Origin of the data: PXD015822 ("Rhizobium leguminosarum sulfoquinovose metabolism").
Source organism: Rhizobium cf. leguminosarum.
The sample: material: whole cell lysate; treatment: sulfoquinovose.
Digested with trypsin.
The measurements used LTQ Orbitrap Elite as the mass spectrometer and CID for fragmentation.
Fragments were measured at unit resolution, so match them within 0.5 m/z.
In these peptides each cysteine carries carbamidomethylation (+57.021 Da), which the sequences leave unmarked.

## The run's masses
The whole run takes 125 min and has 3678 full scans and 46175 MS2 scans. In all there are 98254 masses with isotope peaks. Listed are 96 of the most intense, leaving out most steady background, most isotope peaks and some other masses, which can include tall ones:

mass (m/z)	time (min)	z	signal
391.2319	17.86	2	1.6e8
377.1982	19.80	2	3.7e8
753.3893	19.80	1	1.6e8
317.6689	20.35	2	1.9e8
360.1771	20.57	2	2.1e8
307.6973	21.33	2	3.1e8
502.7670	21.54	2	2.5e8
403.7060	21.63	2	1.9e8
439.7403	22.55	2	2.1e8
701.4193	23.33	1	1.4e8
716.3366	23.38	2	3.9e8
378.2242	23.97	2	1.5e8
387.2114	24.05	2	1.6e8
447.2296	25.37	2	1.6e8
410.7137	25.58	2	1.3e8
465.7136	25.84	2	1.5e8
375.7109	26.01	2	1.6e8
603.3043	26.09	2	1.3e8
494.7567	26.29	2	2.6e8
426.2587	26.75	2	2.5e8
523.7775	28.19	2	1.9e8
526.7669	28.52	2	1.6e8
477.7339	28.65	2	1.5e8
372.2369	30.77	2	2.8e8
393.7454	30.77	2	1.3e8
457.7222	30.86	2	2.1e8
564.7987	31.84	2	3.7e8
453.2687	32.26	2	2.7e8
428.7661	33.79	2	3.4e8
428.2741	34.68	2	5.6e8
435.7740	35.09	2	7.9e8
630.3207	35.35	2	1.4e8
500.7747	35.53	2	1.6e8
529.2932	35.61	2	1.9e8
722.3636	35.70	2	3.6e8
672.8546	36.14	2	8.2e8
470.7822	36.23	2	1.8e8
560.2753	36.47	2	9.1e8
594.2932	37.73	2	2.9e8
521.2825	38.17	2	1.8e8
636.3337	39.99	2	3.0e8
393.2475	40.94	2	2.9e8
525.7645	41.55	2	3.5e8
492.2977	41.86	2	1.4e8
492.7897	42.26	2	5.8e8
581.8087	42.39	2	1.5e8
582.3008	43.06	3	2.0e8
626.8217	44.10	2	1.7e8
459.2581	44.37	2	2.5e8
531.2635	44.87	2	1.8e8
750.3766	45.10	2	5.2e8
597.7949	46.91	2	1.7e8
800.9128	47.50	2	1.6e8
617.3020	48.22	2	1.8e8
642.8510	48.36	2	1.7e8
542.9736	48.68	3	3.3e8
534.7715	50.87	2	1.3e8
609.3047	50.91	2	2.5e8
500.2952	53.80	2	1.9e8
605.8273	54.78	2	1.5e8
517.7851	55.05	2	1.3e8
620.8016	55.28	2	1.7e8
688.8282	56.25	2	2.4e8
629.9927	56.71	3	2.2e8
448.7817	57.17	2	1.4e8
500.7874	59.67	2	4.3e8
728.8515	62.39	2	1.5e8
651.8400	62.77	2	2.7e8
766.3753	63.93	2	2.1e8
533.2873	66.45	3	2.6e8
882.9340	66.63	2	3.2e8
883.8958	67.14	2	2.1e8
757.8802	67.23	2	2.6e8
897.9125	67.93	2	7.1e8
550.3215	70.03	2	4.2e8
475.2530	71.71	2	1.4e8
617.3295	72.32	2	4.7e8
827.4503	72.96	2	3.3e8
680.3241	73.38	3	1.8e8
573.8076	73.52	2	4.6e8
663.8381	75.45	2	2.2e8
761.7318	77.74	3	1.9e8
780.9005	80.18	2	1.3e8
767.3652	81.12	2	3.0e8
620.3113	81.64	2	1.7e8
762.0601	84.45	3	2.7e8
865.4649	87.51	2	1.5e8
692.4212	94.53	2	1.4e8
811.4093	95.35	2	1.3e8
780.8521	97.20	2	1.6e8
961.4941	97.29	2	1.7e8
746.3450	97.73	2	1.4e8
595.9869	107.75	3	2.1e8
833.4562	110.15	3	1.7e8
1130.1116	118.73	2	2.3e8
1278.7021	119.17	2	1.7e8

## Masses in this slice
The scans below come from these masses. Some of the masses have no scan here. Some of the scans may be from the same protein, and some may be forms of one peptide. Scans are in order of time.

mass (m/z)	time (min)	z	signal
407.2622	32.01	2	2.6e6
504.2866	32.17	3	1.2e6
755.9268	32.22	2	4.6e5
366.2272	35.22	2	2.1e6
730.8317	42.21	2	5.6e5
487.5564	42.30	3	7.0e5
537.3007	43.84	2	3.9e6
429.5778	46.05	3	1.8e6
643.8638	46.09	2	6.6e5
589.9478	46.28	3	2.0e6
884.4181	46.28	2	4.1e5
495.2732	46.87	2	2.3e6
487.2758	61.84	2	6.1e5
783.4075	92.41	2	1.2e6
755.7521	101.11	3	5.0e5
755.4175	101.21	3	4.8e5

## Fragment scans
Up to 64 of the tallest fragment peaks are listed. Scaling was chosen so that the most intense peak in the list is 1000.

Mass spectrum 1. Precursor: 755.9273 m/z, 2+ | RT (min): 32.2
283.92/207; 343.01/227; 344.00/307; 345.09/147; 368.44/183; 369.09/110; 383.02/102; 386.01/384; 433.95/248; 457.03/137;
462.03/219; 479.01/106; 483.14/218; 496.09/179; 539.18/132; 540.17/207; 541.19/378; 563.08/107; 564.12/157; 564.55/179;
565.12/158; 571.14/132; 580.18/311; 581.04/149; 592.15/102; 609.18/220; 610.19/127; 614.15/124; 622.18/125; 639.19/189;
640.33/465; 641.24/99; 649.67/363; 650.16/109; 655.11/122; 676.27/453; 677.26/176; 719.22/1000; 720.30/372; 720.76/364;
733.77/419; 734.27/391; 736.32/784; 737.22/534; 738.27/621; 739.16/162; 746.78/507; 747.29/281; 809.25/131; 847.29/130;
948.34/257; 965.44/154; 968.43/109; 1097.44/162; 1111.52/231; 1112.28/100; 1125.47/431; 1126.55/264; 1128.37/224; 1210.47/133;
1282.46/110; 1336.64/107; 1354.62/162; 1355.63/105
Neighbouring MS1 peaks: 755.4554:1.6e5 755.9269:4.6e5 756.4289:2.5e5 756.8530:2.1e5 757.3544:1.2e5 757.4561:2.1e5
Peak labels: 386.01 is y(4), 639.19 is y(6), 736.32 is y(7), 965.44 is y(9), 483.14 is y(9)^2, 1128.37 is y(10), 614.15 is y(11)^2, 649.67 is y(12)^2, 283.92 is b(3), 383.02 is b(4), 1125.47 is b(10), 640.33 is b(12)^2, 1336.64 is b(13), 622.18 is y(6)-NH3, 847.29 is y(8)-NH3, 948.34 is y(9)-NH3, 1210.47 is y(11)-NH3, 369.09 is y(4)-NH3 or y(7)^2, 746.78 is prec-H2O^2, 1126.55 is b(10) M+1
Match: IVAVYTQPPRPGGR
Conf.: high, 99%
Lower-ranked matches: none in contention
Protein: Methionyl-tRNA formyltransferase (fmt, A0A154ICW0, Rhizobium leguminosarum)

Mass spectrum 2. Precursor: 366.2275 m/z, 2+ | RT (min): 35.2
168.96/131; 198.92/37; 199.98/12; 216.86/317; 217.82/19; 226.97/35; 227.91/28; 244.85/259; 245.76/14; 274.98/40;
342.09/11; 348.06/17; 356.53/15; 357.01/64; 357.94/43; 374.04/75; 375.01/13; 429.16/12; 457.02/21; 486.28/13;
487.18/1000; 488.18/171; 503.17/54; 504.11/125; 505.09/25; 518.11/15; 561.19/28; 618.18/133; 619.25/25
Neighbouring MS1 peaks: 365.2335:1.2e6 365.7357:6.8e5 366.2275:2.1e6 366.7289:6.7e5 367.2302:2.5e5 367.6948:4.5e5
Peak labels: 274.98 is y(3), 374.04 is y(4), 487.18 is y(5), 618.18 is y(6), 244.85 is b(2), 457.02 is b(4), 226.97 is b(2)-H2O, 216.86 is a(2), 375.01 is y(4) M+1, 488.18 is y(5) M+1, 619.25 is y(6) M+1
Match: LMLVGAK
Conf.: high, 99%
Lower-ranked matches: none in contention
Protein: Methionyl-tRNA formyltransferase (fmt, A0A154ICW0, Rhizobium leguminosarum)

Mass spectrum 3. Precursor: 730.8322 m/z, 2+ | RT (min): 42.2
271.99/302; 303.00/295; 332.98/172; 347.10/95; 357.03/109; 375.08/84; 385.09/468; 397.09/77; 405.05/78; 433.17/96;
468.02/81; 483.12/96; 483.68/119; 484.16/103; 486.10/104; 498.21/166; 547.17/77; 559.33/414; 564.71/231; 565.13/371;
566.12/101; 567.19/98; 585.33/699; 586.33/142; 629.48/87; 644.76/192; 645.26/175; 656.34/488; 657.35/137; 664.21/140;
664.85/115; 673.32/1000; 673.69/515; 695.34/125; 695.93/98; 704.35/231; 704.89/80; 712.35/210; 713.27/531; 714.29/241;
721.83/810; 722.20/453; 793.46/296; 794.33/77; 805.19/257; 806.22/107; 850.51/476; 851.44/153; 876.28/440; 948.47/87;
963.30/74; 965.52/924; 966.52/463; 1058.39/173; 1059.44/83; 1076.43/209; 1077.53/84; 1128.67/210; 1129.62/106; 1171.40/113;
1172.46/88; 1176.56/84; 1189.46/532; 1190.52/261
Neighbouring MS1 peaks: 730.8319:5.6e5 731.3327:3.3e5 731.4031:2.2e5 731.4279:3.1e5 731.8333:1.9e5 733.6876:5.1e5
Peak labels: 271.99 is y(2), 385.09 is y(3), 498.21 is y(4), 585.33 is y(5), 656.34 is y(6), 793.46 is y(7), 397.09 is y(7)^2, 850.51 is y(8), 965.52 is y(9), 1128.67 is y(10), 565.13 is y(10)^2, 644.76 is y(11)^2, 673.32 is y(12)^2, 332.98 is b(3), 805.19 is b(7), 876.28 is b(8), 963.30 is b(9), 1076.43 is b(10), 1189.46 is b(11), 948.47 is y(9)-NH3, 1058.39 is b(10)-H2O, 1171.40 is b(11)-H2O, 721.83 is prec-H2O^2, 586.33 is y(5) M+1, 657.35 is y(6) M+1, 794.33 is y(7) M+1, 806.22 is b(7) M+1, 851.44 is y(8) M+1, 966.52 is y(9) M+1, 1059.44 is b(10)-H2O M+1, 1077.53 is b(10) M+1, 1129.62 is y(10) M+1, 1190.52 is b(11) M+1
Match: DGCYN[+0.9840]GHASLLPR
Conf.: high, 98%
Lower-ranked matches: none in contention
Protein: Methionyl-tRNA formyltransferase (fmt, A0A154ICW0, Rhizobium leguminosarum)

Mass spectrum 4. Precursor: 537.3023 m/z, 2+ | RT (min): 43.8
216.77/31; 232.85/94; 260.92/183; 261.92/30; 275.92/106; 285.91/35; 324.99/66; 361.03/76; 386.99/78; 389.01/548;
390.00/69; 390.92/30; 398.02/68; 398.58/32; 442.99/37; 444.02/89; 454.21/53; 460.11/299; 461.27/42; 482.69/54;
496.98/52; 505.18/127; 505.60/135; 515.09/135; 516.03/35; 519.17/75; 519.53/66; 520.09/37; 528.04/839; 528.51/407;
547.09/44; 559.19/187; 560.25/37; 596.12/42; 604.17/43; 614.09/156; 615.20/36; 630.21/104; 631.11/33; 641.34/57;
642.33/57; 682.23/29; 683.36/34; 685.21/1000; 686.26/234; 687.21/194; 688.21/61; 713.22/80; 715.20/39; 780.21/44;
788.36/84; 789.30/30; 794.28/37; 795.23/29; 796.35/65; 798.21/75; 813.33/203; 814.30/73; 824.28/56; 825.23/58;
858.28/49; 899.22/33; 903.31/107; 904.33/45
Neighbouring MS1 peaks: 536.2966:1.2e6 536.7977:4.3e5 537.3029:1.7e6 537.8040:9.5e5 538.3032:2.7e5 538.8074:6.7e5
Peak labels: 275.92 is y(2), 389.01 is y(3), 460.11 is y(4), 559.19 is y(5), 630.21 is y(6), 687.21 is y(7), 788.36 is y(8), 903.31 is y(9), 285.91 is b(3), 386.99 is b(4), 444.02 is b(5), 515.09 is b(6), 614.09 is b(7), 685.21 is b(8), 798.21 is b(9), 899.22 is b(10), 496.98 is b(6)-H2O, 596.12 is b(7)-H2O, 780.21 is b(9)-H2O, 528.04 is prec-H2O^2, 390.00 is y(3) M+1, 461.27 is y(4) M+1, 516.03 is b(6) M+1, 560.25 is y(5) M+1, 615.20 is b(7) M+1, 631.11 is y(6) M+1, 686.26 is b(8) M+1, 688.21 is y(7) M+1, 789.30 is y(8) M+1, 904.33 is y(9) M+1
Match: GLDTGAVALTR
Conf.: high, 99%
Lower-ranked matches: none in contention
Protein: Methionyl-tRNA formyltransferase (fmt, A0A154ICW0, Rhizobium leguminosarum)

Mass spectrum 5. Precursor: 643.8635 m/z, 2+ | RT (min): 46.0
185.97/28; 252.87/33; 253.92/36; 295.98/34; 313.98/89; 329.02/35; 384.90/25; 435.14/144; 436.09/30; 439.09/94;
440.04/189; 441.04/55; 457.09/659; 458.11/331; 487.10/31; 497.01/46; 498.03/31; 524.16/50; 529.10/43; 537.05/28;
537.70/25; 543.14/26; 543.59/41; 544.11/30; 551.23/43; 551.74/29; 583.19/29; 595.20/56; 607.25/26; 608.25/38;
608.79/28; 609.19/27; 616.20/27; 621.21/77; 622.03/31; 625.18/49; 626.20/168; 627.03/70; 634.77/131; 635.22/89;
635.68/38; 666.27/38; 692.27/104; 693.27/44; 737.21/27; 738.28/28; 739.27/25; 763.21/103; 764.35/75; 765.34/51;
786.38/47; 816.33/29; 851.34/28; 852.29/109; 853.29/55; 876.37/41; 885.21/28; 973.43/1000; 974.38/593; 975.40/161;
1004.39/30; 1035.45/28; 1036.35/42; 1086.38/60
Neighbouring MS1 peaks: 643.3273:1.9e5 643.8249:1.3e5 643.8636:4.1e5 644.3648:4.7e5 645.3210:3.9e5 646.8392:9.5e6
Peak labels: 435.14 is y(3), 621.21 is y(5), 692.27 is y(6), 763.21 is y(7), 876.37 is y(8), 439.09 is y(8)^2, 973.43 is y(9), 487.10 is y(9)^2, 551.23 is y(10)^2, 608.25 is y(12)^2, 185.97 is b(3), 313.98 is b(4), 524.16 is b(6), 595.20 is b(7), 666.27 is b(8), 737.21 is b(9), 852.29 is b(10), 295.98 is b(4)-H2O, 634.77 is prec-H2O^2, 436.09 is y(3) M+1, 622.03 is y(5) M+1, 693.27 is y(6) M+1, 853.29 is b(10) M+1, 974.38 is y(9) M+1
Match: AGGKPLAAADFLR
Conf.: high, 99%
Lower-ranked matches: none in contention
Protein: Methionyl-tRNA formyltransferase (fmt, A0A154ICW0, Rhizobium leguminosarum)

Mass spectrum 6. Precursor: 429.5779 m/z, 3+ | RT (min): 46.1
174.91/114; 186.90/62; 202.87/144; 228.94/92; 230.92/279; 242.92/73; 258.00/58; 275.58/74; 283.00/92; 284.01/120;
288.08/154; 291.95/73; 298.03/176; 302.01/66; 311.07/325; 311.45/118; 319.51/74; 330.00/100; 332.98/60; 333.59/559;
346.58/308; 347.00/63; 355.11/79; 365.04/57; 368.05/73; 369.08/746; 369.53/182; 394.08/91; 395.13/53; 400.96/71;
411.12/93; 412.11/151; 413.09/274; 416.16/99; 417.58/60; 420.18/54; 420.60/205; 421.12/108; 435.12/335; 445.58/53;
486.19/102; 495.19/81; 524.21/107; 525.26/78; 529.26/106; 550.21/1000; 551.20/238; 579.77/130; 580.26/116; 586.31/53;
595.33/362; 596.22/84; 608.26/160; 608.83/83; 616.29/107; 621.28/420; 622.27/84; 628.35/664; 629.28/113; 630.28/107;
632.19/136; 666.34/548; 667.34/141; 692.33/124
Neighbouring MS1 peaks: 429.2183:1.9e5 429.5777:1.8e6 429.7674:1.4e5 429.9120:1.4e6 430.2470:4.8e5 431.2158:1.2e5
The same neutral mass as scan 5, in a different charge state and at about the same time. Recurring here: scan 5's b(6), b(7), b(8), y(3), y(5), y(6) and y(12)^2.
Peak labels: 288.08 is y(2), 435.12 is y(3), 550.21 is y(4), 275.58 is y(4)^2, 621.28 is y(5), 311.07 is y(5)^2, 692.33 is y(6), 346.58 is y(6)^2, 579.77 is y(11)^2, 608.26 is y(12)^2, 411.12 is b(5), 524.21 is b(6), 595.33 is b(7), 298.03 is b(7)^2, 666.34 is b(8), 333.59 is b(8)^2, 369.08 is b(9)^2, 596.22 is b(7) M+1, 622.27 is y(5) M+1, 667.34 is b(8) M+1
Match: AGGKPLAAADFLR
Conf.: high, 99%
Lower-ranked matches: none in contention
Protein: Methionyl-tRNA formyltransferase (fmt, A0A154ICW0, Rhizobium leguminosarum)

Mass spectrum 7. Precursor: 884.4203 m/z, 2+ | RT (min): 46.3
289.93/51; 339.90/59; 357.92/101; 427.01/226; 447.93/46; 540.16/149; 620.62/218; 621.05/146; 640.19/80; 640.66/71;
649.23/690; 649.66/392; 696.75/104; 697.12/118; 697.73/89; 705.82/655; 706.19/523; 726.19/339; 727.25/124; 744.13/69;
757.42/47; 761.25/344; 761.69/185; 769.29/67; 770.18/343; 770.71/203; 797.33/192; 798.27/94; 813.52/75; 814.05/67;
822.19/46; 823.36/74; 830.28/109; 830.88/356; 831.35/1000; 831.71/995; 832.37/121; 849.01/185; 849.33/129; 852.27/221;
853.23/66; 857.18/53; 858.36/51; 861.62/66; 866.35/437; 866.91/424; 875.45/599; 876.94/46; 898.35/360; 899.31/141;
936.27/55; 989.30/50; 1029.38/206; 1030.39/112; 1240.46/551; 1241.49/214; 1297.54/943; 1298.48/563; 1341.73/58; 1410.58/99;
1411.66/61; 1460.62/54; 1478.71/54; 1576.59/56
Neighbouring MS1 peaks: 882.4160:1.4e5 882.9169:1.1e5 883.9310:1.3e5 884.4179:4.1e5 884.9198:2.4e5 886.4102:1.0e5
Peak labels: 289.93 is y(2), 427.01 is y(3), 540.16 is y(4), 726.19 is y(6), 797.33 is y(7), 898.35 is y(8), 1029.38 is y(9), 1240.46 is y(11), 620.62 is y(11)^2, 1297.54 is y(12), 649.23 is y(12)^2, 1410.58 is y(13), 705.82 is y(13)^2, 770.18 is y(14)^2, 357.92 is b(3), 1341.73 is b(13), 1478.71 is b(14), 640.19 is y(12)-H2O^2, 696.75 is y(13)-H2O^2, 852.27 is b(8)-H2O, 1460.62 is b(14)-H2O, 1576.59 is b(15)-NH3, 875.45 is prec-H2O^2, 727.25 is y(6) M+1, 798.27 is y(7) M+1, 899.31 is y(8) M+1, 1030.39 is y(9) M+1, 1241.49 is y(11) M+1, 1298.48 is y(12) M+1, 1411.66 is y(13) M+1
Match: EVEIGPNMTAGELHDR
Conf.: high, 99%
Lower-ranked matches: none in contention
Protein: Methionyl-tRNA formyltransferase (fmt, A0A154ICW0, Rhizobium leguminosarum)

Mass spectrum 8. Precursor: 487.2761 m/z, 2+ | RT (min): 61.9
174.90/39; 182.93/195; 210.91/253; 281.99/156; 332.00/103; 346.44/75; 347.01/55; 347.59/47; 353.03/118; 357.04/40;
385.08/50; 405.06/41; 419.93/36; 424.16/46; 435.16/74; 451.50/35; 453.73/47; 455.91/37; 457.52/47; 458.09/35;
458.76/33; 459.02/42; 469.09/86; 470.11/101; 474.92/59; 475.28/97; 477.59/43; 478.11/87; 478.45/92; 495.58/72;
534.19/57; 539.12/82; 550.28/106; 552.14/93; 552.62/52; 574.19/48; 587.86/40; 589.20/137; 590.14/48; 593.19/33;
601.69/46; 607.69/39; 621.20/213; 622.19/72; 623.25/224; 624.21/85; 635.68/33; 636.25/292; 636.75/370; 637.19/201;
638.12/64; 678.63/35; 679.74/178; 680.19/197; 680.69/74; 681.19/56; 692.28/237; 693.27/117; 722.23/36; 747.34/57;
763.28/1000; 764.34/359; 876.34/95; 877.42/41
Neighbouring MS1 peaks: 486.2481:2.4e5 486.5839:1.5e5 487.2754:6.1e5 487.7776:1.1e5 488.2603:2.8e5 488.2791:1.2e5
Relative to scan 6, the neutral mass is about 313.17 Da lighter. Recurring here: scan 6's y(3), y(4), y(5) and y(6). Moved by the same mass: that scan's b(6) to 210.91 (b(2) here), b(7) to 281.99 (b(3) here), b(8) to 353.03 (b(4) here).
Peak labels: 174.90 is y(1), 435.16 is y(3), 550.28 is y(4), 621.20 is y(5), 692.28 is y(6), 763.28 is y(7), 876.34 is y(8), 210.91 is b(2), 281.99 is b(3), 353.03 is b(4), 424.16 is b(5), 539.12 is b(6), 182.93 is a(2), 478.45 is prec-H2O^2, 622.19 is y(5) M+1, 693.27 is y(6) M+1, 764.34 is y(7) M+1, 877.42 is y(8) M+1
Match: PLAAADFLR
Conf.: high, 99%
Lower-ranked matches: none in contention
Protein: Methionyl-tRNA formyltransferase (fmt, A0A154ICW0, Rhizobium leguminosarum)

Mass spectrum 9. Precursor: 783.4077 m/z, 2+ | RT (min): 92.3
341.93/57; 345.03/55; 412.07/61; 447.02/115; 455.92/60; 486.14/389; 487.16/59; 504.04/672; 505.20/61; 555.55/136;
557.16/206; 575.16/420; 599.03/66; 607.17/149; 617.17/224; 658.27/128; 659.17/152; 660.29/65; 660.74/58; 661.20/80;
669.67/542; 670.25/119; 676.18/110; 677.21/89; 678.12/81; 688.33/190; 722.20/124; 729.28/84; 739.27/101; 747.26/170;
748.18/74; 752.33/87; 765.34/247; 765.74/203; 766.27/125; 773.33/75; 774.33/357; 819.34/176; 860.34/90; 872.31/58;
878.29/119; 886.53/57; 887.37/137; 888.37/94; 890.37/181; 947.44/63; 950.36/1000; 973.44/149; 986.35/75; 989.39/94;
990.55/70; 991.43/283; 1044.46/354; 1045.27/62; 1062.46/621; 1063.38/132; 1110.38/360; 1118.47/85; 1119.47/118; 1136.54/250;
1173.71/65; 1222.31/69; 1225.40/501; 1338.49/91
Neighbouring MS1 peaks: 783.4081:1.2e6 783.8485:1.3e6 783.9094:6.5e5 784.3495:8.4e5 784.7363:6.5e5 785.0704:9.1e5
Peak labels: 447.02 is y(4), 504.04 is y(5), 575.16 is y(6), 688.33 is y(7), 819.34 is y(8), 890.37 is y(9), 989.39 is y(10), 1136.54 is y(11), 676.18 is b(7), 747.26 is b(8), 878.29 is b(9), 991.43 is b(10), 1062.46 is b(11), 1119.47 is b(12), 557.16 is y(6)-H2O, 670.25 is y(7)-H2O, 872.31 is y(9)-H2O, 1118.47 is y(11)-H2O, 412.07 is b(5)-H2O, 658.27 is b(7)-H2O, 729.28 is b(8)-H2O, 860.34 is b(9)-H2O, 973.44 is b(10)-H2O, 1044.46 is b(11)-H2O, 486.14 is y(5)-H2O or y(10)-H2O^2, 774.33 is prec-H2O^2, 505.20 is y(5) M+1, 748.18 is b(8) M+1, 990.55 is y(10) M+1, 1045.27 is b(11)-H2O M+1, 1063.38 is b(11) M+1
Match: SGATIFVAMLAGTGNR
Conf.: high, 99%
Lower-ranked matches: none in contention
Protein: Undecaprenyl-diphosphatase (uppP, B5ZYG2, Rhizobium leguminosarum)

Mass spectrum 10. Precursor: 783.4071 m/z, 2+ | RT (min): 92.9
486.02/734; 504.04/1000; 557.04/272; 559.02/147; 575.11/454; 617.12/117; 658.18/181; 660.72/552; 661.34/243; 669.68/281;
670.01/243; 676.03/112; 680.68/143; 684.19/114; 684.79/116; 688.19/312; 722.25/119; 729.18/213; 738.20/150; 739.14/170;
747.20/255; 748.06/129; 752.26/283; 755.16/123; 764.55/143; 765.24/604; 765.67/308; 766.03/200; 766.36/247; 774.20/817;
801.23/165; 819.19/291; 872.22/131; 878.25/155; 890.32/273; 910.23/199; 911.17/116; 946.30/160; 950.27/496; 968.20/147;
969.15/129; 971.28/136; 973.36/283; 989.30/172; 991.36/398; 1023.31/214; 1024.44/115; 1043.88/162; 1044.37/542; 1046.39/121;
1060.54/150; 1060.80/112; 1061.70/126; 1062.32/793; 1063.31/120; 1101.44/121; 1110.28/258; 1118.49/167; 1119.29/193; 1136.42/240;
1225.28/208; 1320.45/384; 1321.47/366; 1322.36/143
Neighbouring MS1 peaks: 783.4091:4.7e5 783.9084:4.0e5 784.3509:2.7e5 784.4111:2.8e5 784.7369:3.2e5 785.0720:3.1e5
Same precursor as scan 9. Recurring here: that scan's b(11), y(5), y(6), y(7), y(8), y(9), y(10) and y(11).
Peak labels: 504.04 is y(5), 575.11 is y(6), 688.19 is y(7), 819.19 is y(8), 890.32 is y(9), 989.30 is y(10), 1136.42 is y(11), 747.20 is b(8), 878.25 is b(9), 991.36 is b(10), 1062.32 is b(11), 801.23 is y(8)-H2O, 872.22 is y(9)-H2O, 658.18 is b(7)-H2O, 729.18 is b(8)-H2O, 973.36 is b(10)-H2O, 1044.37 is b(11)-H2O, 1101.44 is b(12)-H2O, 1119.29 is b(12) or y(11)-NH3, 774.20 is prec-H2O^2, 748.06 is b(8) M+1, 1063.31 is b(11) M+1
Match: SGATIFVAMLAGTGNR
Conf.: high, 99%
Lower-ranked matches: none in contention
Protein: Undecaprenyl-diphosphatase (uppP, B5ZYG2, Rhizobium leguminosarum)

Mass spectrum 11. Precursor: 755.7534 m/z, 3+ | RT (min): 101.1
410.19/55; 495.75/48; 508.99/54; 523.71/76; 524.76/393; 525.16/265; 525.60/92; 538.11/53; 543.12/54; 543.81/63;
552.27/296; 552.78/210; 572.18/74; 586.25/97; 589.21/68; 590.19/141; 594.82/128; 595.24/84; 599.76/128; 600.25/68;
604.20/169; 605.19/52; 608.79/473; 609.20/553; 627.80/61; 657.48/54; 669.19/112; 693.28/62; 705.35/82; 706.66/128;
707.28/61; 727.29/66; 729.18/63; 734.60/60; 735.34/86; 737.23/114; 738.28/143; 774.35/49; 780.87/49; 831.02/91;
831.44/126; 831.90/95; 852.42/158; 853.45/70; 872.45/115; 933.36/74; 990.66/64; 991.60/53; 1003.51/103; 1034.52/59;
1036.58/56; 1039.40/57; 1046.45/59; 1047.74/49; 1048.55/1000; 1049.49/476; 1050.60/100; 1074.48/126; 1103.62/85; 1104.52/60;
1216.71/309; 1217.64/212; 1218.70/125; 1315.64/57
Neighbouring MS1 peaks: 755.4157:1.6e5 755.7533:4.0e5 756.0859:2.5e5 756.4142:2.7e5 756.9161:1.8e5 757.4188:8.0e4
Peak labels: 604.20 is y(5), 705.35 is y(6), 852.42 is y(7), 1048.55 is y(9), 524.76 is y(9)^2, 933.36 is b(9), 1046.45 is b(10), 523.71 is b(10)^2, 1103.62 is b(11), 552.27 is b(11)^2, 1216.71 is b(12), 609.20 is b(12)^2, 831.44 is b(16)^2, 586.25 is y(5)-H2O, 605.19 is y(5) M+1, 853.45 is y(7) M+1, 1049.49 is y(9) M+1, 1104.52 is b(11) M+1, 1217.64 is b(12) M+1
Match: SPVHQAAELLGLPVFTPVNFK as its M+1 isotope
Conf.: fairly high, 90%
Lower-ranked matches: none in contention
Protein: Methionyl-tRNA formyltransferase (fmt, A0A154ICW0, Rhizobium leguminosarum)

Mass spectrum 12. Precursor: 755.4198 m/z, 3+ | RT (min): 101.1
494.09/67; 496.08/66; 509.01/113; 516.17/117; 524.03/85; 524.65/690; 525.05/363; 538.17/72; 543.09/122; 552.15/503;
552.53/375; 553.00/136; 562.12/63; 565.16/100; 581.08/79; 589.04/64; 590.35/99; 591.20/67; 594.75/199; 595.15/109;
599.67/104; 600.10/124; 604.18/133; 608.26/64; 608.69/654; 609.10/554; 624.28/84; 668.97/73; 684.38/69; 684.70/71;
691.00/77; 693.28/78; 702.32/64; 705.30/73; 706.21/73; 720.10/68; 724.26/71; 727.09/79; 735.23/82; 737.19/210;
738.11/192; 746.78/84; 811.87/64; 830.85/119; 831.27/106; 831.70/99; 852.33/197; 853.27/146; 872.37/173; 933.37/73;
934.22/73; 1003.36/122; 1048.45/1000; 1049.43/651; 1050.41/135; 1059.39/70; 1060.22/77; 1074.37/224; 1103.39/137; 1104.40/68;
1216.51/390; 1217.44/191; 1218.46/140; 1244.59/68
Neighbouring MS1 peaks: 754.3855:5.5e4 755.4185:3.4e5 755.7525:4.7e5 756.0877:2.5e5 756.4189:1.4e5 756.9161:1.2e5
Peak labels: 604.18 is y(5), 705.30 is y(6), 852.33 is y(7), 1048.45 is y(9), 524.65 is y(9)^2, 1103.39 is b(11), 552.15 is b(11)^2, 1216.51 is b(12), 608.69 is b(12)^2, 830.85 is b(16)^2, 1059.39 is b(20)^2, 599.67 is b(12)-H2O^2, 1049.43 is y(9) M+1, 1104.40 is b(11) M+1, 1217.44 is b(12) M+1
Match: SPVHQAAELLGLPVFTPVNFK
Conf.: fairly high, 90%
Lower-ranked matches: none in contention
Protein: Methionyl-tRNA formyltransferase (fmt, A0A154ICW0, Rhizobium leguminosarum)

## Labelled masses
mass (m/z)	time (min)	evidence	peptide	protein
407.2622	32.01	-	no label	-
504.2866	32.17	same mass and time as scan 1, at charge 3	IVAVYTQPPRPGGR	fmt
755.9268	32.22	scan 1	IVAVYTQPPRPGGR	fmt
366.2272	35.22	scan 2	LMLVGAK	fmt
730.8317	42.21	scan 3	DGCYN[+0.9840]GHASLLPR	fmt
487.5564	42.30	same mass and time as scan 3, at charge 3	DGCYN[+0.9840]GHASLLPR	fmt
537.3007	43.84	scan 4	GLDTGAVALTR	fmt
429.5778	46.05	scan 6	AGGKPLAAADFLR	fmt
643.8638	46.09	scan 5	AGGKPLAAADFLR	fmt
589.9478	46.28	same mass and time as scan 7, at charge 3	EVEIGPNMTAGELHDR	fmt
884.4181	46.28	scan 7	EVEIGPNMTAGELHDR	fmt
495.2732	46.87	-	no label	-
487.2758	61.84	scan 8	PLAAADFLR	fmt
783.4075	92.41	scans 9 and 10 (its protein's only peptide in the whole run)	SGATIFVAMLAGTGNR	uppP (rests on one peptide)
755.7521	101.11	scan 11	SPVHQAAELLGLPVFTPVNFK as its M+1 isotope	fmt
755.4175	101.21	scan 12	SPVHQAAELLGLPVFTPVNFK	fmt

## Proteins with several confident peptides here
- Scans 1, 2, 3, 4, 5, 6, 7, 8, 11 and 12: 8 peptides of Methionyl-tRNA formyltransferase (fmt, A0A154ICW0, Rhizobium leguminosarum). These scans cover residues 28-41, 49-69, 104-116, 144-177 and 288-300 of its 311 residues.